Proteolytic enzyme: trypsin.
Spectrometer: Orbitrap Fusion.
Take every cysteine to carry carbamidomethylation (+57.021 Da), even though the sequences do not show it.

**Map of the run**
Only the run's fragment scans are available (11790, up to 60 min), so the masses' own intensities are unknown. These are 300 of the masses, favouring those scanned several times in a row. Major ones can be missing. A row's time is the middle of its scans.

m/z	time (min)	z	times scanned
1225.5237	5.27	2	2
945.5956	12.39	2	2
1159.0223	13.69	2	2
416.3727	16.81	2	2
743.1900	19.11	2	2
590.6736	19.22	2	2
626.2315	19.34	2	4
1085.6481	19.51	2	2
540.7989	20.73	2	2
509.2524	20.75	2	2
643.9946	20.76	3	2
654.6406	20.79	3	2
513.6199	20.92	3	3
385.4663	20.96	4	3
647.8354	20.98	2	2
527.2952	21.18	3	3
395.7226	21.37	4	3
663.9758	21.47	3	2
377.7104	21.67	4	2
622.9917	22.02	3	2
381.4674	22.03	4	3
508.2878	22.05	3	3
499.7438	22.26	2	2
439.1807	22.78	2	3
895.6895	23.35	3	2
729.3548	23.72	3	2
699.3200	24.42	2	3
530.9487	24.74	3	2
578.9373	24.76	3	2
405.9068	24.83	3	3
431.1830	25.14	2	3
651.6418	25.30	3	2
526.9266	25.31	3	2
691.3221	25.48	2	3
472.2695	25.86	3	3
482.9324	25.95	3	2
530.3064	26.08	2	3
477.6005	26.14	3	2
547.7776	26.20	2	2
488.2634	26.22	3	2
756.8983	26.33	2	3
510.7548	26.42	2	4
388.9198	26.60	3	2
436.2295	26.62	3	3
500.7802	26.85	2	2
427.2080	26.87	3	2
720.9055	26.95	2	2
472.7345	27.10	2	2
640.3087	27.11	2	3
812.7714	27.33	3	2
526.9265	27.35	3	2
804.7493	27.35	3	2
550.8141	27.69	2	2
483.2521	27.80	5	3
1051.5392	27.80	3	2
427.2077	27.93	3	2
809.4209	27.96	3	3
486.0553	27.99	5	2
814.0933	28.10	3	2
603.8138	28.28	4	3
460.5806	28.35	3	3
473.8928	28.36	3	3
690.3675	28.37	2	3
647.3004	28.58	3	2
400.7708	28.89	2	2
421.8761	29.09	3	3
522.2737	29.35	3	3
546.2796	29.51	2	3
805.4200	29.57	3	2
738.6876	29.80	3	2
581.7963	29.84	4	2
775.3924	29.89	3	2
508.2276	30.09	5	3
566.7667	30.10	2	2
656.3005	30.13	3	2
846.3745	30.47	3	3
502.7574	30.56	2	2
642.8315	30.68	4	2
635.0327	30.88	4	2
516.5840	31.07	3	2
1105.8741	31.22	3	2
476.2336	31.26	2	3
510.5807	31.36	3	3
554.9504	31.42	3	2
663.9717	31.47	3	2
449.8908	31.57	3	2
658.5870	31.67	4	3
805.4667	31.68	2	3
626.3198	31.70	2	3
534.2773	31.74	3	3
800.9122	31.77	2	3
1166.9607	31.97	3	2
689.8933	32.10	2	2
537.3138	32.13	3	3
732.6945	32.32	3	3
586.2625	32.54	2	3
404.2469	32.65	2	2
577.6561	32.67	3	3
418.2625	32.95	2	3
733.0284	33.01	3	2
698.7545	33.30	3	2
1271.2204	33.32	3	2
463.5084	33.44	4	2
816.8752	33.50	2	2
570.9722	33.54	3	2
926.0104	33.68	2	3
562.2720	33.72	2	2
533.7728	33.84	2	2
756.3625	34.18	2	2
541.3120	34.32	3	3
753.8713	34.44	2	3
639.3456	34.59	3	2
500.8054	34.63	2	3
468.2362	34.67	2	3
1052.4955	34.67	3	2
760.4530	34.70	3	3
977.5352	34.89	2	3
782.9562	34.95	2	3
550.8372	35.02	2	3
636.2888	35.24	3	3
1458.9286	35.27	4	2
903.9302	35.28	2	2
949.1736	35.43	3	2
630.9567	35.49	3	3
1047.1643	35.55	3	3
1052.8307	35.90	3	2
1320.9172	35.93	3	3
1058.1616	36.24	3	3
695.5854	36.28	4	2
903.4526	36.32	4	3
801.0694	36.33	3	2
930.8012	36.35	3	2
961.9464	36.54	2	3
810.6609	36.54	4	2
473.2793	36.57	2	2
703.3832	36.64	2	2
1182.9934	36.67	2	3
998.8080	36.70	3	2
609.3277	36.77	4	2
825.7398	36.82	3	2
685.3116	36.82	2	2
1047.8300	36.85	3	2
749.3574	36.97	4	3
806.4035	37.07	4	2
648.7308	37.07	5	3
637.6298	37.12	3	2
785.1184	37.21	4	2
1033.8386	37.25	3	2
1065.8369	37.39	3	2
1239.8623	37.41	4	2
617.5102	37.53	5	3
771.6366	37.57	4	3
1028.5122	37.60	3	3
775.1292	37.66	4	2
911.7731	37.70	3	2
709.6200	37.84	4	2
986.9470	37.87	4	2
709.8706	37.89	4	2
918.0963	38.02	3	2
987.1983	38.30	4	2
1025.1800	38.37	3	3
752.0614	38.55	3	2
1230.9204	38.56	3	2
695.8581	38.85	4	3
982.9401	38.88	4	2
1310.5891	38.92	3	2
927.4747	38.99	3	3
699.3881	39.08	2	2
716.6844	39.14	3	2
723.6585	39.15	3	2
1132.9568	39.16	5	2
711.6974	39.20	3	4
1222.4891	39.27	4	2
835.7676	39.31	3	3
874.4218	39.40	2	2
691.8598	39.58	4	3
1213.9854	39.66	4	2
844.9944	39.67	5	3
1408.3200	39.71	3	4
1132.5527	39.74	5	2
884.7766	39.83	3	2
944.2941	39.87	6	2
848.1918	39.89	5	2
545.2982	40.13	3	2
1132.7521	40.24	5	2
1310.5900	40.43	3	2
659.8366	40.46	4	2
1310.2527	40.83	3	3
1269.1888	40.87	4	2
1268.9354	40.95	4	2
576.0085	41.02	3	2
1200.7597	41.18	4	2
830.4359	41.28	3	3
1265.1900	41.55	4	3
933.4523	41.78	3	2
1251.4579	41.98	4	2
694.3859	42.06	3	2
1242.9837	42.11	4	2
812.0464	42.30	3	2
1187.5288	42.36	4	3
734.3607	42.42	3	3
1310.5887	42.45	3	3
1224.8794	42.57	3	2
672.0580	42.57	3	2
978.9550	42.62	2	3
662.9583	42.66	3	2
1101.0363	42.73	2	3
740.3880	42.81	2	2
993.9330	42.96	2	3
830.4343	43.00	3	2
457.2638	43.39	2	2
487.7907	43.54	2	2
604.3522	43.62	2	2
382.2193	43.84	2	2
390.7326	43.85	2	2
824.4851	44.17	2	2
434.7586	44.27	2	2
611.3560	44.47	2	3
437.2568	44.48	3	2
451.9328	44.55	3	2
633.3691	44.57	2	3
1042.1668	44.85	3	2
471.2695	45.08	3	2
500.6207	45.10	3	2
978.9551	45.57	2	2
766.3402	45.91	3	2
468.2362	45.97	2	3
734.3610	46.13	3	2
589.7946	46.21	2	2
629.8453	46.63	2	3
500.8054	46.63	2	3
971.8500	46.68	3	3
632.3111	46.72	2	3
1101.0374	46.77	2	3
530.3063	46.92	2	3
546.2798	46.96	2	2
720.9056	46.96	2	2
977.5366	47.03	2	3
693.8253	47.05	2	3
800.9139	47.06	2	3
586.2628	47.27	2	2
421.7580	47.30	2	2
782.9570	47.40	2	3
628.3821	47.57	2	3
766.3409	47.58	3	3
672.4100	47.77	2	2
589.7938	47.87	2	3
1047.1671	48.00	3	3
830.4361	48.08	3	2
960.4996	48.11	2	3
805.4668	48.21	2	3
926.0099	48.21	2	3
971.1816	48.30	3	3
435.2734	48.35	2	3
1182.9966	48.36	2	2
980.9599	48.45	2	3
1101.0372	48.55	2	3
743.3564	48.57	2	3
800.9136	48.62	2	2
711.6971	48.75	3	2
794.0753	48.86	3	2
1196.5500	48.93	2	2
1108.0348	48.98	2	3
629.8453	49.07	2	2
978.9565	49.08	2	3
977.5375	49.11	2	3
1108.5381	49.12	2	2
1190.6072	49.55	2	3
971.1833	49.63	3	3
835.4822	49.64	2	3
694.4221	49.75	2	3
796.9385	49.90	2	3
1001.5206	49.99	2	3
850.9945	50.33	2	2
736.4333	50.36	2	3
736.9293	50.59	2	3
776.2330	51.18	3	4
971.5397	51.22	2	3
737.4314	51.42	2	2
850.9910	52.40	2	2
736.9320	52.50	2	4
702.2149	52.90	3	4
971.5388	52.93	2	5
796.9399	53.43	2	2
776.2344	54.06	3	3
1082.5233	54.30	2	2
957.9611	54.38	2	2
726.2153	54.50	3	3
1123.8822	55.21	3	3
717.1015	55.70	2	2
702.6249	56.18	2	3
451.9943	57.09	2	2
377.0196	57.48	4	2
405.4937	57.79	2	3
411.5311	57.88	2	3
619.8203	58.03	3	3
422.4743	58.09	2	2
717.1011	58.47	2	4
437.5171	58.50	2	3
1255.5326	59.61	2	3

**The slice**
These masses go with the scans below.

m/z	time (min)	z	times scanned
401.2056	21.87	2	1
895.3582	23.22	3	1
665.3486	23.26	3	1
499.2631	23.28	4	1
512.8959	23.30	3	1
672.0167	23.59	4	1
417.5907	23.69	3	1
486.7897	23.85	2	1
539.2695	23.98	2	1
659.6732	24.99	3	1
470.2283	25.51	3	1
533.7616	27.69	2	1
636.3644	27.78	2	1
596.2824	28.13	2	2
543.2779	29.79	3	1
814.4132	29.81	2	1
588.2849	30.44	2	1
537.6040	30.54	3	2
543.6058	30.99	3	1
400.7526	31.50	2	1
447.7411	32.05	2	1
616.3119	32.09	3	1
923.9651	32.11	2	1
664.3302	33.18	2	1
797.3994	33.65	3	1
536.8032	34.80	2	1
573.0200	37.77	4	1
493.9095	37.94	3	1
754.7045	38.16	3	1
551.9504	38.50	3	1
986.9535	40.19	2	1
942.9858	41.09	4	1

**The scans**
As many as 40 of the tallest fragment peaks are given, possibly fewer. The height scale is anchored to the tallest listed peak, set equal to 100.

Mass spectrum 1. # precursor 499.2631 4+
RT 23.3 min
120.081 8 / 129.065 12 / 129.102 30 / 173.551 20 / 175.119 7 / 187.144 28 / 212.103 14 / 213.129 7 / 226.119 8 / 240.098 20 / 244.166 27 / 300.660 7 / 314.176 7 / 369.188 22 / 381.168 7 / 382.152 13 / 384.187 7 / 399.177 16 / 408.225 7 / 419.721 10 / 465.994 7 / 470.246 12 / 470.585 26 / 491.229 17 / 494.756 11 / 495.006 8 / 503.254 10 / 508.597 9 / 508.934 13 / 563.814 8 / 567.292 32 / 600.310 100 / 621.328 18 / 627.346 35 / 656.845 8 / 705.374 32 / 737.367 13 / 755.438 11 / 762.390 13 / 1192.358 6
Top candidate: QQTINPADKNEKPQSAPK
How sure: high
Marked peaks:
| m/z | ion |
|---|---|
| 244.166 | y2 |
| 627.346 | y6 |
| 314.176 | y6^2+ |
| 755.438 | y7 |
| 563.814 | y10^2+ |
| 621.328 | y11^2+ |
| 656.845 | y12^2+ |
| 705.374 | y13^2+ |
| 470.585 | y13^3+ |
| 762.390 | y14^2+ |
| 508.597 | y14^3+ |
| 129.102 | y1-H2O |
| 240.098 | b2-NH3 |
| 567.292 | b5-H2O |
| 494.756 | parent-H2O^4+ |
| 495.006 | parent-NH3^4+ |
| 384.187 | int(PQSA) |
| 508.934 | y14^3+ isotope |

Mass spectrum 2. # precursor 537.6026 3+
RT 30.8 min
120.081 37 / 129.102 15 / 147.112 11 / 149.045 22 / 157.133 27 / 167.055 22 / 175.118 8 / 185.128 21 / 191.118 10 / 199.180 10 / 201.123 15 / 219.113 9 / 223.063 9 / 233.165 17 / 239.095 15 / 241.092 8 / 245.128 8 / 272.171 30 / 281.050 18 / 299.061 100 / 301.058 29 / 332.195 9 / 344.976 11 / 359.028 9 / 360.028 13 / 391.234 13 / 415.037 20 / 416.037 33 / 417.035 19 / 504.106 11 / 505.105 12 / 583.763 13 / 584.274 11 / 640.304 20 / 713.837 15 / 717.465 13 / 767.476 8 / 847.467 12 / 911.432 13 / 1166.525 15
Top candidate: LAFLN[Ammonia-loss]GTAQQDHNAK
How sure: very low
Marked peaks:
| m/z | ion |
|---|---|
| 147.112 | y1 |
| 584.274 | y5 |
| 911.432 | y8 |
| 1166.525 | y11 |
| 583.763 | y11^2+ |
| 713.837 | y13^2+ |
| 185.128 | b2 |
| 332.195 | b3 |
| 640.304 | b12^2+ |
| 129.102 | y1-H2O |
| 201.123 | y2-NH3 |
| 157.133 | a2 |
| 120.081 | Imm-F |

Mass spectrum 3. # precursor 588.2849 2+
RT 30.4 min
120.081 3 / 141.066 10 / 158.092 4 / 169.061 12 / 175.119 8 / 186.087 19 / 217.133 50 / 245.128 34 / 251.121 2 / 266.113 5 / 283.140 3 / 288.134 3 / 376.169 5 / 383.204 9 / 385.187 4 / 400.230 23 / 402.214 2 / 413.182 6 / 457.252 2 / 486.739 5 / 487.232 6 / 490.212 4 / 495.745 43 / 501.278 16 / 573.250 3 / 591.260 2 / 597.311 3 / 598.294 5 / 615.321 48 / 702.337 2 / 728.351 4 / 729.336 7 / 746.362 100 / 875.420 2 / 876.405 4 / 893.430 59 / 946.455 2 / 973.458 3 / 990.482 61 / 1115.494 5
Top candidate: ANPFMNTPQR
How sure: very high
Marked peaks:
| m/z | ion |
|---|---|
| 175.119 | y1 |
| 400.230 | y3 |
| 501.278 | y4 |
| 615.321 | y5 |
| 746.362 | y6 |
| 893.430 | y7 |
| 990.482 | y8 |
| 495.745 | y8^2+ |
| 186.087 | b2 |
| 283.140 | b3 |
| 383.204 | y3-NH3 |
| 597.311 | y5-H2O |
| 598.294 | y5-NH3 |
| 728.351 | y6-H2O |
| 729.336 | y6-NH3 |
| 875.420 | y7-H2O |
| 876.405 | y7-NH3 |
| 973.458 | y8-NH3 |
| 486.739 | y8-H2O^2+ |
| 487.232 | y8-NH3^2+ |
| 169.061 | b2-NH3 |
| 266.113 | b3-NH3 |
| 413.182 | b4-NH3 |
| 158.092 | a2 |
| 217.133 | int(PF-CO) |
| 245.128 | int(PF) |
| 376.169 | int(PFM) |
| 490.212 | int(NPFM) |
| 591.260 | int(PFMNT) |
| 120.081 | Imm-F |

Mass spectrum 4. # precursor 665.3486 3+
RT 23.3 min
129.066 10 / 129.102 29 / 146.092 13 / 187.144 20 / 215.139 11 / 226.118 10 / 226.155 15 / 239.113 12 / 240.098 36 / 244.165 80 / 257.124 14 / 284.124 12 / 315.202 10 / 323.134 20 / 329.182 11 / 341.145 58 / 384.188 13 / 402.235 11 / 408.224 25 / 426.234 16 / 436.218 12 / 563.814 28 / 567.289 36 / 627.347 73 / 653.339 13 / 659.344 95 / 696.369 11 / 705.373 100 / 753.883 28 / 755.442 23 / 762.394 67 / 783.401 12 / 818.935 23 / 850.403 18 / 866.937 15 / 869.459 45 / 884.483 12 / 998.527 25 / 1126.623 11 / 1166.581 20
Same neutral mass as scan 1, in a different charge state and at about the same time. The peaks in common include scan 1's y2, y6, y7, y10^2+, y13^2+ and y14^2+.
Top candidate: QQTINPADKNEKPQSAPK
How sure: very high
Marked peaks:
| m/z | ion |
|---|---|
| 244.165 | y2 |
| 315.202 | y3 |
| 402.235 | y4 |
| 627.347 | y6 |
| 755.442 | y7 |
| 884.483 | y8 |
| 998.527 | y9 |
| 1126.623 | y10 |
| 563.814 | y10^2+ |
| 705.373 | y13^2+ |
| 762.394 | y14^2+ |
| 818.935 | y15^2+ |
| 869.459 | y16^2+ |
| 257.124 | b2 |
| 129.102 | y1-H2O |
| 226.155 | y2-H2O |
| 696.369 | y13-H2O^2+ |
| 753.883 | y14-NH3^2+ |
| 239.113 | b2-H2O |
| 240.098 | b2-NH3 |
| 341.145 | b3-NH3 |
| 567.289 | b5-H2O |
| 850.403 | b8-H2O |
| 866.937 | b16-H2O^2+ |
| 659.344 | parent-H2O^3+ |
| 187.144 | int(TI-CO) |
| 215.139 | int(TI) |
| 226.118 | int(PQ) |
| 284.124 | int(PAD) |
| 329.182 | int(TIN) |
| 384.188 | int(PQSA) |
| 426.234 | int(TINP) |

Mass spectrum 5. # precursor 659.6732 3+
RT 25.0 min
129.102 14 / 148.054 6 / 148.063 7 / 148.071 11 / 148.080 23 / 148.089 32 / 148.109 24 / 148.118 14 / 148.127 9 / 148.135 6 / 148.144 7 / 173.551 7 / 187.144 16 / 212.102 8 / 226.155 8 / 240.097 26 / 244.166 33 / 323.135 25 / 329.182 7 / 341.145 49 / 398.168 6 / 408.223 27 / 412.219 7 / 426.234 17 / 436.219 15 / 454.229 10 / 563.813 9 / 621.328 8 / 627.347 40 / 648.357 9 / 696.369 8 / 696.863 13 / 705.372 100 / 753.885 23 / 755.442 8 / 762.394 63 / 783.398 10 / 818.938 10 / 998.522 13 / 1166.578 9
Against scan 1, this peptide measures about 17.03 Da lighter. Recurring here: scan 1's y2, y6, y7, y10^2+, y11^2+, y13^2+ and y14^2+.
Top candidate: [Gln->pyro-Glu]-QQTINPADKNEKPQSAPK
How sure: very high
Marked peaks:
| m/z | ion |
|---|---|
| 244.166 | y2 |
| 627.347 | y6 |
| 755.442 | y7 |
| 998.522 | y9 |
| 563.813 | y10^2+ |
| 621.328 | y11^2+ |
| 705.372 | y13^2+ |
| 762.394 | y14^2+ |
| 818.938 | y15^2+ |
| 240.097 | b2 |
| 341.145 | b3 |
| 454.229 | b4 |
| 129.102 | y1-H2O |
| 226.155 | y2-H2O |
| 696.369 | y13-H2O^2+ |
| 696.863 | y13-NH3^2+ |
| 753.885 | y14-NH3^2+ |
| 323.135 | b3-H2O |
| 436.219 | b4-H2O |
| 212.102 | a2 |
| 426.234 | a4 |
| 329.182 | int(TIN) |
| 398.168 | int(NPAD) |
| 412.219 | int(PADK) |

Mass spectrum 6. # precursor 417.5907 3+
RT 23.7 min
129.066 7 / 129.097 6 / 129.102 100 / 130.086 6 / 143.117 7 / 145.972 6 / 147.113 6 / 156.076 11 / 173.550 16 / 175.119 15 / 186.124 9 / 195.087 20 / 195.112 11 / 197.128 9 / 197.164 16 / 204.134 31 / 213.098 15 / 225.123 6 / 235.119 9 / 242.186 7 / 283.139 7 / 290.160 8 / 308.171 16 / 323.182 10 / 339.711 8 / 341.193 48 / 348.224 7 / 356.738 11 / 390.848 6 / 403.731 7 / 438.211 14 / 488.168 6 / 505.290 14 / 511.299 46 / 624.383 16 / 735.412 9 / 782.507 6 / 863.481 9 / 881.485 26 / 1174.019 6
Top candidate: KLKEQLGIHGK
How sure: low
Competing matches: KIKEQLGIHGK [low]
The I/L forms fit the peaks equally well.
Marked peaks (best match):
| m/z | ion |
|---|---|
| 147.113 | y1 |
| 204.134 | y2 |
| 341.193 | y3 |
| 511.299 | y5 |
| 624.383 | y6 |
| 881.485 | y8 |
| 505.290 | y9^2+ |
| 242.186 | b2 |
| 129.102 | y1-H2O |
| 130.086 | y1-NH3 |
| 186.124 | y2-H2O |
| 323.182 | y3-H2O |
| 735.412 | y7-NH3 |
| 863.481 | y8-H2O |
| 308.171 | int(GIH) |

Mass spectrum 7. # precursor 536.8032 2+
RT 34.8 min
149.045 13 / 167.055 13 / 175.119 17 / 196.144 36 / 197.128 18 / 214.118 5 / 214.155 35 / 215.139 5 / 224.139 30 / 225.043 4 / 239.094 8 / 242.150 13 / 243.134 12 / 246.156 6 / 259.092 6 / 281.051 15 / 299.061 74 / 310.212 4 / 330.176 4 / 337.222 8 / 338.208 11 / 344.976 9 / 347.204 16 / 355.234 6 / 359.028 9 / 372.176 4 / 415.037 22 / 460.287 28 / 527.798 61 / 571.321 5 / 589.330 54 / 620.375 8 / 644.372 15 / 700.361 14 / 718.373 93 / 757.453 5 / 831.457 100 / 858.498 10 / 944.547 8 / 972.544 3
Top candidate: QLIEELTAR
How sure: very high
Marked peaks:
| m/z | ion |
|---|---|
| 175.119 | y1 |
| 246.156 | y2 |
| 347.204 | y3 |
| 460.287 | y4 |
| 589.330 | y5 |
| 718.373 | y6 |
| 831.457 | y7 |
| 944.547 | y8 |
| 242.150 | b2 |
| 355.234 | b3 |
| 330.176 | y3-NH3 |
| 571.321 | y5-H2O |
| 700.361 | y6-H2O |
| 224.139 | b2-H2O |
| 337.222 | b3-H2O |
| 338.208 | b3-NH3 |
| 214.155 | a2 |
| 527.798 | parent-H2O^2+ |
| 197.128 | int(LT-H2O) |
| 215.139 | int(LT) |
| 243.134 | int(IE) |
| 259.092 | int(EE) |
| 372.176 | int(IEE) |

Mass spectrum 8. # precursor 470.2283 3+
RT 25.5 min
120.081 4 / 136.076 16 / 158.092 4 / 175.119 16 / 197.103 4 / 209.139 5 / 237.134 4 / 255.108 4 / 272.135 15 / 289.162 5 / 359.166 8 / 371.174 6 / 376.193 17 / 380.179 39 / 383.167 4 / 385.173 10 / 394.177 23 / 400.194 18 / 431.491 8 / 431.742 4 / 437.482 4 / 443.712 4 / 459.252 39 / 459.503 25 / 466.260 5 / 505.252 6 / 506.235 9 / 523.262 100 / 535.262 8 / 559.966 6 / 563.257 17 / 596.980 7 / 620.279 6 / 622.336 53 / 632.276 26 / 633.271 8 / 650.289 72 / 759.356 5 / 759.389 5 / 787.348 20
Top candidate: RDQYSHVFSNR
How sure: very high
Marked peaks:
| m/z | ion |
|---|---|
| 175.119 | y1 |
| 289.162 | y2 |
| 376.193 | y3 |
| 523.262 | y4 |
| 622.336 | y5 |
| 759.389 | y6 |
| 272.135 | b2 |
| 400.194 | b3 |
| 563.257 | b4 |
| 650.289 | b5 |
| 787.348 | b6 |
| 394.177 | b6^2+ |
| 443.712 | b7^2+ |
| 158.092 | y1-NH3 |
| 359.166 | y3-NH3 |
| 505.252 | y4-H2O |
| 506.235 | y4-NH3 |
| 255.108 | b2-NH3 |
| 383.167 | b3-NH3 |
| 632.276 | b5-H2O |
| 385.173 | b6-H2O^2+ |
| 535.262 | a4 |
| 759.356 | a6 |
| 209.139 | int(HV-CO) |
| 237.134 | int(HV) |
| 120.081 | Imm-F |
| 136.076 | Imm-Y |

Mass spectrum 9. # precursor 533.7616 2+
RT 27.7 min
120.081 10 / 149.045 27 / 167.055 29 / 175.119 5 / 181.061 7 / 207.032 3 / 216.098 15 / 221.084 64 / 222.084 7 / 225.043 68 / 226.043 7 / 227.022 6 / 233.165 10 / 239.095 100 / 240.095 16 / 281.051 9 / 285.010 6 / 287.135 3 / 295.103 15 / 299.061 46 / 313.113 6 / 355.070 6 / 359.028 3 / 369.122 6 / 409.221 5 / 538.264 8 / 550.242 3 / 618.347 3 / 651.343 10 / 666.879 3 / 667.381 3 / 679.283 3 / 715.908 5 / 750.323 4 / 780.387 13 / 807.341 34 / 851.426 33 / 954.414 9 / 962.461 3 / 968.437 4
Top candidate: SQAEIEAYR
How sure: very high
Marked peaks:
| m/z | ion |
|---|---|
| 175.119 | y1 |
| 409.221 | y3 |
| 538.264 | y4 |
| 651.343 | y5 |
| 780.387 | y6 |
| 851.426 | y7 |
| 216.098 | b2 |
| 287.135 | b3 |
| 962.461 | y8-NH3 |

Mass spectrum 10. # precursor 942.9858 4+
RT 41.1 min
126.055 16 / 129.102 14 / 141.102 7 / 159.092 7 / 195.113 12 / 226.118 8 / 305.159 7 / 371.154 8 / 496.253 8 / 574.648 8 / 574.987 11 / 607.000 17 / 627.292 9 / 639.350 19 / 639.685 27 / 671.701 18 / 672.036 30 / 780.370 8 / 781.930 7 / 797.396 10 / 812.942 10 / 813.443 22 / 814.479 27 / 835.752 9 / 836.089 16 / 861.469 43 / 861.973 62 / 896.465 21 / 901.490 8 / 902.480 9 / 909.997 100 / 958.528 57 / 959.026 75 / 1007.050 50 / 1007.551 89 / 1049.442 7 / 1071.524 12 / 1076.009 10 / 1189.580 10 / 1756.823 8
Top candidate: [Gln->pyro-Glu]-QKQQMGLVSGFGPDTGAAPPPPPVNAWDKPISQTLR
How sure: high
Marked peaks:
| m/z | ion |
|---|---|
| 814.479 | y7 |
| 812.942 | y14^2+ |
| 861.469 | y15^2+ |
| 574.648 | y15^3+ |
| 909.997 | y16^2+ |
| 607.000 | y16^3+ |
| 958.528 | y17^2+ |
| 639.350 | y17^3+ |
| 1007.050 | y18^2+ |
| 671.701 | y18^3+ |
| 496.253 | b4 |
| 627.292 | b5 |
| 797.396 | b7 |
| 896.465 | b8 |
| 1756.823 | b18 |
| 901.490 | y16-NH3^2+ |
| 780.370 | b7-NH3 |
| 195.113 | int(PP) |
| 371.154 | int(GPDT) |
| 159.092 | Imm-W |
| 574.987 | y15^3+ isotope |
| 639.685 | y17^3+ isotope |
| 672.036 | y18^3+ isotope |
| 861.973 | y15^2+ isotope |
| 959.026 | y17^2+ isotope |
| 1007.551 | y18^2+ isotope |

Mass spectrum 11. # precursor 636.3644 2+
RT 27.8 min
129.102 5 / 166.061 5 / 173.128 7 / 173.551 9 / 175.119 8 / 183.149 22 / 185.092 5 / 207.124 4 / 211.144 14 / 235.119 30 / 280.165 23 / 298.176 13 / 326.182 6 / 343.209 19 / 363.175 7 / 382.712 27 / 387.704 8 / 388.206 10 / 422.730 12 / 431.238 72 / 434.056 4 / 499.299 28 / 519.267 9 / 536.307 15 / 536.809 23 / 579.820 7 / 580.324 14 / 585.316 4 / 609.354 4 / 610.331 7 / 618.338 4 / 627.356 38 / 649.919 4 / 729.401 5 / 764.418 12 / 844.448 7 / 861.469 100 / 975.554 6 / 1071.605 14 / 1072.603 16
Top candidate: LSPLPHQGVPAR
How sure: very high
Marked peaks:
| m/z | ion |
|---|---|
| 175.119 | y1 |
| 343.209 | y3 |
| 499.299 | y5 |
| 627.356 | y6 |
| 764.418 | y7 |
| 382.712 | y7^2+ |
| 861.469 | y8 |
| 431.238 | y8^2+ |
| 1071.605 | y10 |
| 536.307 | y10^2+ |
| 579.820 | y11^2+ |
| 298.176 | b3 |
| 326.182 | y3-NH3 |
| 610.331 | y6-NH3 |
| 844.448 | y8-NH3 |
| 280.165 | b3-H2O |
| 173.128 | a2 |
| 183.149 | int(PL-CO) |
| 185.092 | int(SP) |
| 207.124 | int(PH-CO) |
| 211.144 | int(PL) |
| 235.119 | int(PH) |
| 363.175 | int(PHQ) |
| 519.267 | int(PHQGV) |
| 1072.603 | y10 isotope |

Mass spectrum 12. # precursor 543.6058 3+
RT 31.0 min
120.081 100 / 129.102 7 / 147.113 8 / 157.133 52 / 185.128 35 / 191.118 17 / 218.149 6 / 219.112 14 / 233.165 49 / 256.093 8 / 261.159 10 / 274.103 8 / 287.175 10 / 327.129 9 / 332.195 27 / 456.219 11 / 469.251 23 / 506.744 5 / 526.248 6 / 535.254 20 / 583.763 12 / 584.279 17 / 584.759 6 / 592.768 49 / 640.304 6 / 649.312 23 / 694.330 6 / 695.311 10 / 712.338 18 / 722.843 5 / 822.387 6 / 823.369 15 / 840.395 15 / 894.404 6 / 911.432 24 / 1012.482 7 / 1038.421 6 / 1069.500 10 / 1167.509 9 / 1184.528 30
Top candidate: LAFLN[Deamidated]GTAQQDHNAK
How sure: very high
Marked peaks:
| m/z | ion |
|---|---|
| 147.113 | y1 |
| 218.149 | y2 |
| 469.251 | y4 |
| 584.279 | y5 |
| 712.338 | y6 |
| 840.395 | y7 |
| 911.432 | y8 |
| 456.219 | y8^2+ |
| 1012.482 | y9 |
| 506.744 | y9^2+ |
| 1069.500 | y10 |
| 535.254 | y10^2+ |
| 1184.528 | y11 |
| 592.768 | y11^2+ |
| 722.843 | y13^2+ |
| 185.128 | b2 |
| 332.195 | b3 |
| 649.312 | b12^2+ |
| 129.102 | y1-H2O |
| 694.330 | y6-H2O |
| 695.311 | y6-NH3 |
| 822.387 | y7-H2O |
| 823.369 | y7-NH3 |
| 894.404 | y8-NH3 |
| 526.248 | y10-H2O^2+ |
| 1167.509 | y11-NH3 |
| 583.763 | y11-H2O^2+ |
| 640.304 | b12-H2O^2+ |
| 157.133 | a2 |
| 191.118 | int(AF-CO) |
| 219.112 | int(AF) |
| 233.165 | int(FL-CO) |
| 256.093 | int(N[Deamidated]GT-H2O) |
| 261.159 | int(FL) |
| 274.103 | int(N[Deamidated]GT) |
| 120.081 | Imm-F |

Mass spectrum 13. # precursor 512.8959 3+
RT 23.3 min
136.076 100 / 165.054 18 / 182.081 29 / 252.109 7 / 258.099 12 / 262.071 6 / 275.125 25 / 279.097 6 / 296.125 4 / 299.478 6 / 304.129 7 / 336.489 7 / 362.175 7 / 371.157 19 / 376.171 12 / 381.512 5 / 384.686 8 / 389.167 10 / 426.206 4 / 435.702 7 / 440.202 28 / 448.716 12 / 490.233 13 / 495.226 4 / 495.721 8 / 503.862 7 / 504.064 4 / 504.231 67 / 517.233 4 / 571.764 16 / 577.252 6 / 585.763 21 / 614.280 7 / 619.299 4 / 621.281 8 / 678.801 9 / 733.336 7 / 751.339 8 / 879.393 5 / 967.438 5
Top candidate: HHNPQHQQYANY
How sure: very high
Marked peaks:
| m/z | ion |
|---|---|
| 182.081 | y1 |
| 296.125 | y2 |
| 275.125 | b2 |
| 389.167 | b3 |
| 614.280 | b5 |
| 751.339 | b6 |
| 376.171 | b6^2+ |
| 879.393 | b7 |
| 440.202 | b7^2+ |
| 504.231 | b8^2+ |
| 585.763 | b9^2+ |
| 621.281 | b10^2+ |
| 279.097 | y2-NH3 |
| 371.157 | b3-H2O |
| 495.226 | b8-H2O^2+ |
| 495.721 | b8-NH3^2+ |
| 577.252 | b9-NH3^2+ |
| 252.109 | int(HN) |
| 619.299 | int(PQHQQ) |
| 136.076 | Imm-Y |

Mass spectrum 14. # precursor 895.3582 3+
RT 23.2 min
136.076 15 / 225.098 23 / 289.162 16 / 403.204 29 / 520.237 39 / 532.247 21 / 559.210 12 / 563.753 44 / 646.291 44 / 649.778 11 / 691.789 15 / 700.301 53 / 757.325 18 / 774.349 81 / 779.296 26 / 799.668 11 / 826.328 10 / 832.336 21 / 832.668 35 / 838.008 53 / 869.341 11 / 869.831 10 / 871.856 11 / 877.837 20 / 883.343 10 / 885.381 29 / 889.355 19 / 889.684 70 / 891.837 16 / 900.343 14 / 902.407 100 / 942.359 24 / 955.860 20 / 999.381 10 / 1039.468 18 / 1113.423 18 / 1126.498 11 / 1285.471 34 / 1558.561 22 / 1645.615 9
Top candidate: GDDRDGYYGNGDTGDSHQQNENGGR
How sure: very high
Marked peaks:
| m/z | ion |
|---|---|
| 289.162 | y3 |
| 403.204 | y4 |
| 532.247 | y5 |
| 646.291 | y6 |
| 774.349 | y7 |
| 902.407 | y8 |
| 1039.468 | y9 |
| 520.237 | y9^2+ |
| 1126.498 | y10 |
| 563.753 | y10^2+ |
| 649.778 | y12^2+ |
| 700.301 | y13^2+ |
| 871.856 | y17^2+ |
| 799.668 | y22^3+ |
| 838.008 | y23^3+ |
| 559.210 | b5 |
| 779.296 | b7 |
| 942.359 | b8 |
| 999.381 | b9 |
| 1113.423 | b10 |
| 1285.471 | b12 |
| 1558.561 | b15 |
| 891.837 | b17^2+ |
| 955.860 | b18^2+ |
| 757.325 | y7-NH3 |
| 885.381 | y8-NH3 |
| 691.789 | y13-NH3^2+ |
| 889.355 | parent-H2O^3+ |
| 889.684 | parent-NH3^3+ |
| 225.098 | int(SH) |
| 136.076 | Imm-Y |

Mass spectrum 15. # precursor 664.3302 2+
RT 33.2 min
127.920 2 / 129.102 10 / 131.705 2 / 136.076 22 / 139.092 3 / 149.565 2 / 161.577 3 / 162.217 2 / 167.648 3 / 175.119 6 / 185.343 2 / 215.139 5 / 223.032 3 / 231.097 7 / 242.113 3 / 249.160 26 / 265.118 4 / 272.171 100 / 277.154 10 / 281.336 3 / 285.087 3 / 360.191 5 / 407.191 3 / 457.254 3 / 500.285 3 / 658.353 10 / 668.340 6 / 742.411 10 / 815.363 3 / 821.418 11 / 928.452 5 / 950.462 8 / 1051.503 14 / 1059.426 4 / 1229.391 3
Top candidate: IYTEYGTIDPR
How sure: very high
Marked peaks:
| m/z | ion |
|---|---|
| 175.119 | y1 |
| 272.171 | y2 |
| 500.285 | y4 |
| 658.353 | y6 |
| 821.418 | y7 |
| 950.462 | y8 |
| 1051.503 | y9 |
| 277.154 | b2 |
| 360.191 | b3-H2O |
| 249.160 | a2 |
| 215.139 | int(TI) |
| 231.097 | int(TE) |
| 265.118 | int(YT) |
| 136.076 | Imm-Y |

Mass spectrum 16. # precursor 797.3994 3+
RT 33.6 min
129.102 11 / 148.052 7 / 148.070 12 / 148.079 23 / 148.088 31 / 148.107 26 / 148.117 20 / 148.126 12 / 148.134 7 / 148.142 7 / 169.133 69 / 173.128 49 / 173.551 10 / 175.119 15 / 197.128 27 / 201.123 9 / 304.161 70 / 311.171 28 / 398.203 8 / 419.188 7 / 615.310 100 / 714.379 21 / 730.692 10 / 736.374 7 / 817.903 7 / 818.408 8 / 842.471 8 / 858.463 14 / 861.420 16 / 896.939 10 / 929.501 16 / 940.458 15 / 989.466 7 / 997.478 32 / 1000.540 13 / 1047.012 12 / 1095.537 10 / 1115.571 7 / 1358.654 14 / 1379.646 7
Top candidate: SIPVNSASYLNEDASKVPVDER
How sure: very high
Marked peaks:
| m/z | ion |
|---|---|
| 175.119 | y1 |
| 304.161 | y2 |
| 419.188 | y3 |
| 615.310 | y5 |
| 714.379 | y6 |
| 842.471 | y7 |
| 929.501 | y8 |
| 1000.540 | y9 |
| 1115.571 | y10 |
| 1358.654 | y12 |
| 736.374 | y13^2+ |
| 817.903 | y14^2+ |
| 861.420 | y15^2+ |
| 896.939 | y16^2+ |
| 940.458 | y17^2+ |
| 997.478 | y18^2+ |
| 1047.012 | y19^2+ |
| 1095.537 | y20^2+ |
| 730.692 | y20^3+ |
| 201.123 | b2 |
| 173.128 | a2 |
| 169.133 | int(PV-CO) |
| 197.128 | int(PV) |
| 311.171 | int(PVN) |
| 398.203 | int(PVNS) |
| 818.408 | y14^2+ isotope |

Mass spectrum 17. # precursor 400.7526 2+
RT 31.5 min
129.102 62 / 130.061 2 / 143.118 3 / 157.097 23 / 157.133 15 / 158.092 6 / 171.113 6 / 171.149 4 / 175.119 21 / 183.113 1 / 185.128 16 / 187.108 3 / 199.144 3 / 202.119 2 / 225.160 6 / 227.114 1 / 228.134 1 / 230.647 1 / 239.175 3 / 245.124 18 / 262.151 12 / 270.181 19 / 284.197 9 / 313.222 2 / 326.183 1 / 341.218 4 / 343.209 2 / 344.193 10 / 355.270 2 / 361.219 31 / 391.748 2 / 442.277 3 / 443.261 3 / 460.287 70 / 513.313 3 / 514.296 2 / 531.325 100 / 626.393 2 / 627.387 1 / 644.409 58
Top candidate: GVLAVVSR
How sure: very high
Marked peaks:
| m/z | ion |
|---|---|
| 175.119 | y1 |
| 262.151 | y2 |
| 361.219 | y3 |
| 460.287 | y4 |
| 230.647 | y4^2+ |
| 531.325 | y5 |
| 644.409 | y6 |
| 157.097 | b2 |
| 270.181 | b3 |
| 341.218 | b4 |
| 626.393 | b7 |
| 158.092 | y1-NH3 |
| 245.124 | y2-NH3 |
| 343.209 | y3-H2O |
| 344.193 | y3-NH3 |
| 442.277 | y4-H2O |
| 443.261 | y4-NH3 |
| 513.313 | y5-H2O |
| 514.296 | y5-NH3 |
| 627.387 | y6-NH3 |
| 129.102 | a2 |
| 313.222 | a4 |
| 391.748 | parent-H2O^2+ |
| 143.118 | int(AV-CO) |
| 157.133 | int(LA-CO) |
| 171.113 | int(AV) |
| 171.149 | int(VV-CO) |
| 185.128 | int(LA) |
| 187.108 | int(VS) |
| 199.144 | int(VV) |
| 284.197 | int(VLA) |

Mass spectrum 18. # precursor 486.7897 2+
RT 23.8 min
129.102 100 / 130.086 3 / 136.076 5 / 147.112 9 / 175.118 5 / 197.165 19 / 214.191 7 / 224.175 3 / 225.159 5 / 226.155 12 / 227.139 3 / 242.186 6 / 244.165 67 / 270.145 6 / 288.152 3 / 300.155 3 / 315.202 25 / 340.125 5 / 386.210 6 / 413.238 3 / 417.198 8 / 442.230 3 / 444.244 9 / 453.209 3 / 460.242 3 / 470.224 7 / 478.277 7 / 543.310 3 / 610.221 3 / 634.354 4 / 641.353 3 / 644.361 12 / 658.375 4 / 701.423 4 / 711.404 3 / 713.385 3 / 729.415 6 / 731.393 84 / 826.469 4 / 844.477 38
Top candidate: KISTVEAPK
How sure: very high
Marked peaks:
| m/z | ion |
|---|---|
| 147.112 | y1 |
| 244.165 | y2 |
| 315.202 | y3 |
| 444.244 | y4 |
| 543.310 | y5 |
| 644.361 | y6 |
| 731.393 | y7 |
| 844.477 | y8 |
| 242.186 | b2 |
| 658.375 | b6 |
| 729.415 | b7 |
| 826.469 | b8 |
| 129.102 | y1-H2O |
| 130.086 | y1-NH3 |
| 226.155 | y2-H2O |
| 227.139 | y2-NH3 |
| 713.385 | y7-H2O |
| 224.175 | b2-H2O |
| 225.159 | b2-NH3 |
| 413.238 | b4-NH3 |
| 641.353 | b6-NH3 |
| 711.404 | b7-H2O |
| 214.191 | a2 |
| 701.423 | a7 |
| 478.277 | parent-NH3^2+ |
| 270.145 | int(STV-H2O) |
| 288.152 | int(STV) |
| 300.155 | int(VEA) |
| 417.198 | int(STVE) |

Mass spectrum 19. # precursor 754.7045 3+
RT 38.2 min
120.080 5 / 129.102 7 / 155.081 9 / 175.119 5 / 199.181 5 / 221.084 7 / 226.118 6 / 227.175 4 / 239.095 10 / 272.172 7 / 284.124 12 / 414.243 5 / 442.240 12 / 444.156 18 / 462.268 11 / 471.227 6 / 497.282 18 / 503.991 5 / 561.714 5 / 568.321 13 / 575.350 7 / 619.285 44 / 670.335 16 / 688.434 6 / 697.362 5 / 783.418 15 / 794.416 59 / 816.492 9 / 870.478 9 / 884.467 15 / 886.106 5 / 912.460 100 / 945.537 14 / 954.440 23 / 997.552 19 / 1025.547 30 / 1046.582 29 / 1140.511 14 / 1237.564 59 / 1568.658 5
Top candidate: RDGIPMLEIPGECPEAPQPR
How sure: very high
Marked peaks:
| m/z | ion |
|---|---|
| 175.119 | y1 |
| 272.172 | y2 |
| 497.282 | y4 |
| 568.321 | y5 |
| 697.362 | y6 |
| 794.416 | y7 |
| 954.440 | y8 |
| 1140.511 | y10 |
| 1237.564 | y11 |
| 619.285 | y11^2+ |
| 442.240 | b4 |
| 670.335 | b6 |
| 783.418 | b7 |
| 912.460 | b8 |
| 1025.547 | b9 |
| 414.243 | a4 |
| 884.467 | a8 |
| 997.552 | a9 |
| 155.081 | int(PG) |
| 226.118 | int(PQ) |
| 284.124 | int(PGE) |
| 444.156 | int(PGEC) |
| 471.227 | int(PMLE) |

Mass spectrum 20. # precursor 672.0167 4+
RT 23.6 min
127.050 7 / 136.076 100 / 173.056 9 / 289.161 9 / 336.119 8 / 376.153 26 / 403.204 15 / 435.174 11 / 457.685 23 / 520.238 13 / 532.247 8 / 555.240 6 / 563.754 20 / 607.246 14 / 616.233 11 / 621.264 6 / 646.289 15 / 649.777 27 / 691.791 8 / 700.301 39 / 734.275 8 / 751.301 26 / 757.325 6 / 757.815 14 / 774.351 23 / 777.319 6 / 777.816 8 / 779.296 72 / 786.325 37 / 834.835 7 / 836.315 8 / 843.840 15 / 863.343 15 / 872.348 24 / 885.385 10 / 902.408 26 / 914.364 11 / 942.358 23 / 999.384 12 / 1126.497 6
Compared with scan 14, the neutral mass is about 0.98 Da heavier. Recurring here: that scan's y6, y7, y8, y9^2+, y10, y10^2+, y12^2+ and y13^2+. Moved by the same mass, divided by the ion's charge: scan 14's y17^2+ to 872.348.
Top candidate: GDDRDGYYGN[Deamidated]GDTGDSHQQNENGGR
How sure: very high
Marked peaks:
| m/z | ion |
|---|---|
| 289.161 | y3 |
| 403.204 | y4 |
| 532.247 | y5 |
| 646.289 | y6 |
| 774.351 | y7 |
| 902.408 | y8 |
| 520.238 | y9^2+ |
| 1126.497 | y10 |
| 563.754 | y10^2+ |
| 621.264 | y11^2+ |
| 649.777 | y12^2+ |
| 700.301 | y13^2+ |
| 757.815 | y14^2+ |
| 786.325 | y15^2+ |
| 843.840 | y16^2+ |
| 872.348 | y17^2+ |
| 173.056 | b2 |
| 616.233 | b6 |
| 779.296 | b7 |
| 942.358 | b8 |
| 999.384 | b9 |
| 757.325 | y7-NH3 |
| 885.385 | y8-NH3 |
| 555.240 | y10-NH3^2+ |
| 691.791 | y13-NH3^2+ |
| 777.319 | y15-H2O^2+ |
| 777.816 | y15-NH3^2+ |
| 834.835 | y16-H2O^2+ |
| 863.343 | y17-H2O^2+ |
| 751.301 | a7 |
| 914.364 | a8 |
| 336.119 | int(DGY) |
| 136.076 | Imm-Y |

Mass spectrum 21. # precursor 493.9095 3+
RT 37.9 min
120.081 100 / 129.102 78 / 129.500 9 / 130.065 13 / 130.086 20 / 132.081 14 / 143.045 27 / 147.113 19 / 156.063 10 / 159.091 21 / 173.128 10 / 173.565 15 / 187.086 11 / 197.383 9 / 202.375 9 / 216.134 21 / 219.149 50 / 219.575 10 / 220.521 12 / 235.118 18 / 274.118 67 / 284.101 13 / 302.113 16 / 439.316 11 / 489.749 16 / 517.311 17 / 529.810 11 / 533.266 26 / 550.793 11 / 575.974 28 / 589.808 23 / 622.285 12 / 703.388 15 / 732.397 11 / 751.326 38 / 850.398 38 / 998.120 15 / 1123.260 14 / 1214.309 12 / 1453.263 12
Top candidate: DWLSKVEEMQSK
How sure: very high
Marked peaks:
| m/z | ion |
|---|---|
| 147.113 | y1 |
| 622.285 | y5 |
| 751.326 | y6 |
| 850.398 | y7 |
| 489.749 | y8^2+ |
| 533.266 | y9^2+ |
| 589.808 | y10^2+ |
| 302.113 | b2 |
| 129.102 | y1-H2O |
| 130.086 | y1-NH3 |
| 216.134 | y2-H2O |
| 284.101 | b2-H2O |
| 274.118 | a2 |
| 159.091 | Imm-W |

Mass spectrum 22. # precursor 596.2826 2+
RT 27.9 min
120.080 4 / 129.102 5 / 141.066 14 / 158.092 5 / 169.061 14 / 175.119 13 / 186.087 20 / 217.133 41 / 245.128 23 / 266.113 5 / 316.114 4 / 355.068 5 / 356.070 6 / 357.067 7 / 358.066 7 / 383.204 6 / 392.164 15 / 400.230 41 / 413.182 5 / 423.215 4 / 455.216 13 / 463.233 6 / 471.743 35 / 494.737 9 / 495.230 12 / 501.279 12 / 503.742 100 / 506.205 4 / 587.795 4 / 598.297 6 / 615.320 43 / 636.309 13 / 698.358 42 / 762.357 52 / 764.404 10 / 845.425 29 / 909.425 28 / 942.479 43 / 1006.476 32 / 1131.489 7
Compared with scan 3, the neutral mass is about 16.00 Da heavier. Recurring here: scan 3's b2, y1, y3, y4 and y5. Shifted by that mass, divided by the ion's charge: that scan's y6 to 762.357, y7 to 909.425, y8 to 1006.476, y8^2+ to 503.742.
Top candidate: ANPFM[Oxidation]NTPQR
How sure: very high
Marked peaks:
| m/z | ion |
|---|---|
| 175.119 | y1 |
| 400.230 | y3 |
| 501.279 | y4 |
| 615.320 | y5 |
| 762.357 | y6 |
| 909.425 | y7 |
| 455.216 | y7^2+ |
| 1006.476 | y8 |
| 503.742 | y8^2+ |
| 186.087 | b2 |
| 383.204 | y3-NH3 |
| 598.297 | y5-NH3 |
| 698.358 | y6-CH4SO |
| 845.425 | y7-CH4SO |
| 423.215 | y7-CH4SO^2+ |
| 942.479 | y8-CH4SO |
| 471.743 | y8-CH4SO^2+ |
| 494.737 | y8-H2O^2+ |
| 495.230 | y8-NH3^2+ |
| 169.061 | b2-NH3 |
| 266.113 | b3-NH3 |
| 413.182 | b4-NH3 |
| 158.092 | a2 |
| 217.133 | int(PF-CO) |
| 245.128 | int(PF) |
| 392.164 | int(PFM[Oxidation]) |
| 506.205 | int(NPFM[Oxidation]) |
| 120.080 | Imm-F |

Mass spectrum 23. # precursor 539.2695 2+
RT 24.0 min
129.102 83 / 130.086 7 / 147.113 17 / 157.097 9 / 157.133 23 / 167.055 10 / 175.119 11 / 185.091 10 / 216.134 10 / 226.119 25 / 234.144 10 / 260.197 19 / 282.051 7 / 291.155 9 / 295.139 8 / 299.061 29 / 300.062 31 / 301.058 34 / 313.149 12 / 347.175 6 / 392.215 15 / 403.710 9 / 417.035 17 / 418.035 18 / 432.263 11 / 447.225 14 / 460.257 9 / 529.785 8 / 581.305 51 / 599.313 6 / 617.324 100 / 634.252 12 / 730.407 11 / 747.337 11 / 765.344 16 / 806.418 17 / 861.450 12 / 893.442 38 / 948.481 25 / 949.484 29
Top candidate: SPSPQPPPDR
How sure: high
Marked peaks:
| m/z | ion |
|---|---|
| 175.119 | y1 |
| 581.305 | y5 |
| 291.155 | y5^2+ |
| 806.418 | y7 |
| 403.710 | y7^2+ |
| 893.442 | y8 |
| 447.225 | y8^2+ |
| 185.091 | b2 |
| 157.097 | a2 |
| 295.139 | int(SPQ-H2O) |
| 313.149 | int(SPQ) |
Apparently also in the isolation window: KSMIPQSASK, 2+, precursor 538.79. Ions: y1 147.113, b2 216.134, y2 234.144, b3 347.175, y4 392.215, b4 460.257, y6 617.324, y7 730.407, y8 861.450, y9 948.481

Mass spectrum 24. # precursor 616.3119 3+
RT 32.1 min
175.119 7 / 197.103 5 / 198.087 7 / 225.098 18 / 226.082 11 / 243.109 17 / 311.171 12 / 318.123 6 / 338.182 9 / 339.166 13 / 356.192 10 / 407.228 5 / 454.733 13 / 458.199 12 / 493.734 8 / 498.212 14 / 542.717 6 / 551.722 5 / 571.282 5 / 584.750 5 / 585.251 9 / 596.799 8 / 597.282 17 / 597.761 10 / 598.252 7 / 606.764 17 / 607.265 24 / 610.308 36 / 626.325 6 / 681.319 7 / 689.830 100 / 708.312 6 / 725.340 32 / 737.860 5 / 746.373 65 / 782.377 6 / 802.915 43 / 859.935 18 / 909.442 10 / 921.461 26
Top candidate: QNLIGERDPVQVYCR
How sure: very high
Marked peaks:
| m/z | ion |
|---|---|
| 175.119 | y1 |
| 498.212 | y3 |
| 597.282 | y4 |
| 725.340 | y5 |
| 921.461 | y7 |
| 596.799 | y9^2+ |
| 689.830 | y11^2+ |
| 746.373 | y12^2+ |
| 802.915 | y13^2+ |
| 859.935 | y14^2+ |
| 243.109 | b2 |
| 356.192 | b3 |
| 318.123 | y2-NH3 |
| 708.312 | y5-NH3 |
| 681.319 | y11-NH3^2+ |
| 737.860 | y12-NH3^2+ |
| 225.098 | b2-H2O |
| 226.082 | b2-NH3 |
| 338.182 | b3-H2O |
| 339.166 | b3-NH3 |
| 909.442 | b8-NH3 |
| 454.733 | b8-H2O^2+ |
| 610.308 | parent-H2O^3+ |
| 458.199 | int(GERD) |

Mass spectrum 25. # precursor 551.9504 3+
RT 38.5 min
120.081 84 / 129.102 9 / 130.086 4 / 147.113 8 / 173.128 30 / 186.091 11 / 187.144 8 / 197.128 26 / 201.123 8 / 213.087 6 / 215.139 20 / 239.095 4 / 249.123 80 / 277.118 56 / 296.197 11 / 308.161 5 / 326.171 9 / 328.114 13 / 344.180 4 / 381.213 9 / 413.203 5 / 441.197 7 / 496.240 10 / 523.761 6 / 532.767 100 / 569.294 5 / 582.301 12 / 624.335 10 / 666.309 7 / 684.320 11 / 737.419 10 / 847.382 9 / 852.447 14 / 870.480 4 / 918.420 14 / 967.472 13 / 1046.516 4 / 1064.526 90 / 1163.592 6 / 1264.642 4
Top candidate: FEITVPDDLKDYAK
How sure: very high
Marked peaks:
| m/z | ion |
|---|---|
| 147.113 | y1 |
| 381.213 | y3 |
| 496.240 | y4 |
| 624.335 | y5 |
| 737.419 | y6 |
| 852.447 | y7 |
| 967.472 | y8 |
| 1064.526 | y9 |
| 532.767 | y9^2+ |
| 1163.592 | y10 |
| 582.301 | y10^2+ |
| 1264.642 | y11 |
| 277.118 | b2 |
| 129.102 | y1-H2O |
| 130.086 | y1-NH3 |
| 201.123 | y2-NH3 |
| 1046.516 | y9-H2O |
| 523.761 | y9-H2O^2+ |
| 249.123 | a2 |
| 187.144 | int(IT-CO) |
| 197.128 | int(VP) |
| 213.087 | int(PD) |
| 215.139 | int(IT) |
| 326.171 | int(EIT-H2O) |
| 328.114 | int(PDD) |
| 344.180 | int(EIT) |
| 413.203 | int(TVPD) |
| 441.197 | int(PDDL) |
| 569.294 | int(PDDLK) |
| 684.320 | int(PDDLKD) |
| 120.081 | Imm-F |

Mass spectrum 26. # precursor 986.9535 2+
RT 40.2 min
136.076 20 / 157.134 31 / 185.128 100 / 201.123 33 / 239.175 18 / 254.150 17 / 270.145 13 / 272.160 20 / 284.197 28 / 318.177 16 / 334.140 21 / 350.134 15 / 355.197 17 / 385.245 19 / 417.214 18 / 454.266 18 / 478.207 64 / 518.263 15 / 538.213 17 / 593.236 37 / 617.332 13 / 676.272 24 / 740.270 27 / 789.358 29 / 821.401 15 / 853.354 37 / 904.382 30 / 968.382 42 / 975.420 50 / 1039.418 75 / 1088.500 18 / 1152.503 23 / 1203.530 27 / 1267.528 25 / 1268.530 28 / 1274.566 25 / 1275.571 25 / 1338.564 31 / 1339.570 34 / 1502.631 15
Top candidate: LAVTSYADIADLM[Oxidation]DCGNK
How sure: very high
Marked peaks:
| m/z | ion |
|---|---|
| 318.177 | y3 |
| 478.207 | y4 |
| 593.236 | y5 |
| 740.270 | y6 |
| 853.354 | y7 |
| 968.382 | y8 |
| 1039.418 | y9 |
| 1152.503 | y10 |
| 1267.528 | y11 |
| 1338.564 | y12 |
| 185.128 | b2 |
| 284.197 | b3 |
| 385.245 | b4 |
| 821.401 | b8 |
| 676.272 | y6-CH4SO |
| 789.358 | y7-CH4SO |
| 904.382 | y8-CH4SO |
| 975.420 | y9-CH4SO |
| 1088.500 | y10-CH4SO |
| 1203.530 | y11-CH4SO |
| 1274.566 | y12-CH4SO |
| 454.266 | b5-H2O |
| 617.332 | b6-H2O |
| 157.134 | a2 |
| 201.123 | int(VT) |
| 254.150 | int(AVT-H2O) |
| 272.160 | int(AVT) |
| 350.134 | int(YAD) |
| 136.076 | Imm-Y |
| 1268.530 | y11 isotope |
| 1275.571 | y12-CH4SO isotope |
| 1339.570 | y12 isotope |

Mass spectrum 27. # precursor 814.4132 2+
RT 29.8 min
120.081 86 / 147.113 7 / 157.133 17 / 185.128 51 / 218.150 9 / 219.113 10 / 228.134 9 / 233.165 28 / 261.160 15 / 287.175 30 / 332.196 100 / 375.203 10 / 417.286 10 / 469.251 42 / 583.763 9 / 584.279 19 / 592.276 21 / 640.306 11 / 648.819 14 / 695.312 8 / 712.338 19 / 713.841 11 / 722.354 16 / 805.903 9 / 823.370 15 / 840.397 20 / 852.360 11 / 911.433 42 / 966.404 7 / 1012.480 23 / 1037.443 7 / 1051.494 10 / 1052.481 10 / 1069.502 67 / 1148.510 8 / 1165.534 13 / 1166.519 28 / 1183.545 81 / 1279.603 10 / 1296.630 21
Relative to scan 12, the neutral mass is about 0.98 Da lighter. Recurring here: that scan's y2, y4, y5, y6, y7, y8, y9 and y10. Moved by the same mass, divided by the ion's charge: scan 12's b12^2+ to 648.819, y11 to 1183.545, y11^2+ to 592.276, y13^2+ to 722.354.
Top candidate: LAFLNGTAQQDHNAK
How sure: very high
Marked peaks:
| m/z | ion |
|---|---|
| 147.113 | y1 |
| 218.150 | y2 |
| 469.251 | y4 |
| 584.279 | y5 |
| 712.338 | y6 |
| 840.397 | y7 |
| 911.433 | y8 |
| 1012.480 | y9 |
| 1069.502 | y10 |
| 1183.545 | y11 |
| 592.276 | y11^2+ |
| 722.354 | y13^2+ |
| 185.128 | b2 |
| 332.196 | b3 |
| 1296.630 | b12 |
| 648.819 | b12^2+ |
| 695.312 | y6-NH3 |
| 823.370 | y7-NH3 |
| 1051.494 | y10-H2O |
| 1052.481 | y10-NH3 |
| 1165.534 | y11-H2O |
| 1166.519 | y11-NH3 |
| 583.763 | y11-NH3^2+ |
| 713.841 | y13-NH3^2+ |
| 1279.603 | b12-NH3 |
| 640.306 | b12-NH3^2+ |
| 157.133 | a2 |
| 805.903 | parent-NH3^2+ |
| 219.113 | int(AF) |
| 228.134 | int(LN) |
| 233.165 | int(FL-CO) |
| 261.160 | int(FL) |
| 375.203 | int(FLN) |
| 120.081 | Imm-F |

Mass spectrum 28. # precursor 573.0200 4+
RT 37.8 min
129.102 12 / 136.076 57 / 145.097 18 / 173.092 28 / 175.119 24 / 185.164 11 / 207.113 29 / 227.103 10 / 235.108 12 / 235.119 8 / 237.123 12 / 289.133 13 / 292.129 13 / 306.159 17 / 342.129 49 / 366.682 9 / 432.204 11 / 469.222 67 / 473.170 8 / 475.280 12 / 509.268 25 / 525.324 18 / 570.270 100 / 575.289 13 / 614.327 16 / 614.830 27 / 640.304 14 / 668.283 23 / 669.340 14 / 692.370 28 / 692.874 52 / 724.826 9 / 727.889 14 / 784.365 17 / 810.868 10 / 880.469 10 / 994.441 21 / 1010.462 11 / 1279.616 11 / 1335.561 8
Top candidate: TALPHNVFHMMPEDVTYMR
How sure: very high
Marked peaks:
| m/z | ion |
|---|---|
| 175.119 | y1 |
| 306.159 | y2 |
| 469.222 | y3 |
| 570.270 | y4 |
| 669.340 | y5 |
| 784.365 | y6 |
| 1010.462 | y8 |
| 173.092 | b2 |
| 880.469 | b8 |
| 509.268 | b9^2+ |
| 1279.616 | b11 |
| 640.304 | b11^2+ |
| 810.868 | b14^2+ |
| 289.133 | y2-NH3 |
| 145.097 | a2 |
| 227.103 | int(PE) |
| 235.119 | int(PH) |
| 342.129 | int(PED) |
| 473.170 | int(MPED) |
| 136.076 | Imm-Y |

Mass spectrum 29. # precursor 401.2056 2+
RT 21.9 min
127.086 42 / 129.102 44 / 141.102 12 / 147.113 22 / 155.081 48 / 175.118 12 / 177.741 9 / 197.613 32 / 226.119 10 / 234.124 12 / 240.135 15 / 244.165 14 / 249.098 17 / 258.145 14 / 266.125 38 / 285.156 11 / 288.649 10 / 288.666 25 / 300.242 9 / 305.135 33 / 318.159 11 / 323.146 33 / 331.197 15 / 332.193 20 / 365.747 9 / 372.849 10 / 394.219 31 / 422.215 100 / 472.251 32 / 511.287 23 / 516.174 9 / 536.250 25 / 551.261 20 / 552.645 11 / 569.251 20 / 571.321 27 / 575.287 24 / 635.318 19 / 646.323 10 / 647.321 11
Top candidate: GPAPM[Oxidation]SPK as its M+1 isotope
How sure: very high
Marked peaks:
| m/z | ion |
|---|---|
| 147.113 | y1 |
| 244.165 | y2 |
| 331.197 | y3 |
| 575.287 | y5 |
| 646.323 | y6 |
| 155.081 | b2 |
| 226.119 | b3 |
| 129.102 | y1-H2O |
| 511.287 | y5-CH4SO |
| 127.086 | a2 |
| 647.321 | y6 isotope |

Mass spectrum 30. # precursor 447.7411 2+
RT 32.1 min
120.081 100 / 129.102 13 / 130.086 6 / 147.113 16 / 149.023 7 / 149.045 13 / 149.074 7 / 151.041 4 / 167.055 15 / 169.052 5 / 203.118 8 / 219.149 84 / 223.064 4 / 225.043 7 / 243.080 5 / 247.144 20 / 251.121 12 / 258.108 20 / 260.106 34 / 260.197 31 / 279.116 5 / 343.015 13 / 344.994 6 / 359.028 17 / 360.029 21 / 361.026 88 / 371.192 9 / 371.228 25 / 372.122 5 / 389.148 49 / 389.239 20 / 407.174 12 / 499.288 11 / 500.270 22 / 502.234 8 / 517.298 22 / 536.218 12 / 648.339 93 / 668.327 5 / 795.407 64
Top candidate: VFMQELK
How sure: very high
Marked peaks:
| m/z | ion |
|---|---|
| 147.113 | y1 |
| 260.197 | y2 |
| 389.239 | y3 |
| 517.298 | y4 |
| 648.339 | y5 |
| 795.407 | y6 |
| 247.144 | b2 |
| 129.102 | y1-H2O |
| 130.086 | y1-NH3 |
| 371.228 | y3-H2O |
| 499.288 | y4-H2O |
| 500.270 | y4-NH3 |
| 219.149 | a2 |
| 251.121 | int(FM-CO) |
| 258.108 | int(QE) |
| 260.106 | int(MQ) |
| 279.116 | int(FM) |
| 371.192 | int(QEL) |
| 389.148 | int(MQE) |
| 407.174 | int(FMQ) |
| 502.234 | int(MQEL) |
| 536.218 | int(FMQE) |
| 120.081 | Imm-F |

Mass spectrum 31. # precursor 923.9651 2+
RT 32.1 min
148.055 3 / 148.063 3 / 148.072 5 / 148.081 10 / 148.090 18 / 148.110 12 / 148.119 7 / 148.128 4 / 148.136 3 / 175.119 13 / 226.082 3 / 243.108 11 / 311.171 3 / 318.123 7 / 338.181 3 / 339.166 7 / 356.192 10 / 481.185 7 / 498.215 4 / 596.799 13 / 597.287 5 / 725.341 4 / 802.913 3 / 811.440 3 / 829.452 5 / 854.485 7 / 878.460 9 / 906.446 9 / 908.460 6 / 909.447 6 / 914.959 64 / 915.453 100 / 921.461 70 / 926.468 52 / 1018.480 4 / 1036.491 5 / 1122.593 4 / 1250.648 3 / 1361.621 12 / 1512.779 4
The same neutral mass as scan 24, in a different charge state and at about the same time. Recurring here: scan 24's b3, y1, y3, y4, y5, y7, y9^2+ and y13^2+.
Top candidate: QNLIGERDPVQVYCR
How sure: very high
Marked peaks:
| m/z | ion |
|---|---|
| 175.119 | y1 |
| 498.215 | y3 |
| 597.287 | y4 |
| 725.341 | y5 |
| 921.461 | y7 |
| 1036.491 | y8 |
| 596.799 | y9^2+ |
| 802.913 | y13^2+ |
| 243.108 | b2 |
| 356.192 | b3 |
| 811.440 | b7 |
| 926.468 | b8 |
| 1122.593 | b10 |
| 1250.648 | b11 |
| 1512.779 | b13 |
| 318.123 | y2-NH3 |
| 481.185 | y3-NH3 |
| 1018.480 | y8-H2O |
| 1361.621 | y11-NH3 |
| 226.082 | b2-NH3 |
| 338.181 | b3-H2O |
| 339.166 | b3-NH3 |
| 908.460 | b8-H2O |
| 909.447 | b8-NH3 |
| 914.959 | parent-H2O^2+ |
| 915.453 | parent-NH3^2+ |

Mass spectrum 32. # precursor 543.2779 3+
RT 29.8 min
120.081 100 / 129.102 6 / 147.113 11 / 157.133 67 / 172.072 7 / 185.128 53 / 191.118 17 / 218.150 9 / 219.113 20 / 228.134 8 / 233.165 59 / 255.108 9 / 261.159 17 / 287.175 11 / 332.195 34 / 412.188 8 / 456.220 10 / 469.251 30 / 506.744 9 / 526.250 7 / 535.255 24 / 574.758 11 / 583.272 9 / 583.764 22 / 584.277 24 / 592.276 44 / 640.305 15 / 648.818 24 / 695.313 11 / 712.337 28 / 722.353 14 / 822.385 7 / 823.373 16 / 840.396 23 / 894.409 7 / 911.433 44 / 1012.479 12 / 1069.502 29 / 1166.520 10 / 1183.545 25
The same neutral mass as scan 27, at another charge and at about the same time. Recurring here: scan 27's y6, y7, y8, y9, y10, y11, y11^2+ and y13^2+.
Top candidate: LAFLNGTAQQDHNAK
How sure: very high
Marked peaks:
| m/z | ion |
|---|---|
| 147.113 | y1 |
| 218.150 | y2 |
| 469.251 | y4 |
| 584.277 | y5 |
| 712.337 | y6 |
| 840.396 | y7 |
| 911.433 | y8 |
| 456.220 | y8^2+ |
| 1012.479 | y9 |
| 506.744 | y9^2+ |
| 1069.502 | y10 |
| 535.255 | y10^2+ |
| 1183.545 | y11 |
| 592.276 | y11^2+ |
| 722.353 | y13^2+ |
| 185.128 | b2 |
| 332.195 | b3 |
| 648.818 | b12^2+ |
| 129.102 | y1-H2O |
| 695.313 | y6-NH3 |
| 822.385 | y7-H2O |
| 823.373 | y7-NH3 |
| 412.188 | y7-NH3^2+ |
| 894.409 | y8-NH3 |
| 526.250 | y10-H2O^2+ |
| 1166.520 | y11-NH3 |
| 583.272 | y11-H2O^2+ |
| 583.764 | y11-NH3^2+ |
| 640.305 | b12-NH3^2+ |
| 157.133 | a2 |
| 172.072 | int(NG) |
| 191.118 | int(AF-CO) |
| 219.113 | int(AF) |
| 228.134 | int(LN) |
| 233.165 | int(FL-CO) |
| 261.159 | int(FL) |
| 120.081 | Imm-F |

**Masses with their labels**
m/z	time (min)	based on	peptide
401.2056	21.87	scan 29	GPAPM[Oxidation]SPK as its M+1 isotope
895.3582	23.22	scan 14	GDDRDGYYGNGDTGDSHQQNENGGR
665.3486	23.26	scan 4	QQTINPADKNEKPQSAPK
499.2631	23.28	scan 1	QQTINPADKNEKPQSAPK
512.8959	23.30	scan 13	HHNPQHQQYANY
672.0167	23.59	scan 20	GDDRDGYYGN[Deamidated]GDTGDSHQQNENGGR
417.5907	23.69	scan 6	KLKEQLGIHGK (I or L uncertain)
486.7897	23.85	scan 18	KISTVEAPK
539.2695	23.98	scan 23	SPSPQPPPDR
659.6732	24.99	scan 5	[Gln->pyro-Glu]-QQTINPADKNEKPQSAPK
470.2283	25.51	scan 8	RDQYSHVFSNR
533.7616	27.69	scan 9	SQAEIEAYR
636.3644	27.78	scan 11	LSPLPHQGVPAR
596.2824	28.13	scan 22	ANPFM[Oxidation]NTPQR
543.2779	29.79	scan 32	LAFLNGTAQQDHNAK
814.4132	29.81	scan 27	LAFLNGTAQQDHNAK
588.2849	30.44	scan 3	ANPFMNTPQR
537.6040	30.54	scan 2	LAFLN[Ammonia-loss]GTAQQDHNAK (only a guess)
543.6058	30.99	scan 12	LAFLN[Deamidated]GTAQQDHNAK
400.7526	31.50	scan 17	GVLAVVSR
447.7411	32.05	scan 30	VFMQELK
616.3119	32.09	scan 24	QNLIGERDPVQVYCR
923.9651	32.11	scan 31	QNLIGERDPVQVYCR
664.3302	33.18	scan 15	IYTEYGTIDPR
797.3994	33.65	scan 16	SIPVNSASYLNEDASKVPVDER
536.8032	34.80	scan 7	QLIEELTAR
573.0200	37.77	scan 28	TALPHNVFHMMPEDVTYMR
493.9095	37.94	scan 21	DWLSKVEEMQSK
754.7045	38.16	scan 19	RDGIPMLEIPGECPEAPQPR
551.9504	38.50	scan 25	FEITVPDDLKDYAK
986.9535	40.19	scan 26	LAVTSYADIADLM[Oxidation]DCGNK
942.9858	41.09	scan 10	[Gln->pyro-Glu]-QKQQMGLVSGFGPDTGAAPPPPPVNAWDKPISQTLR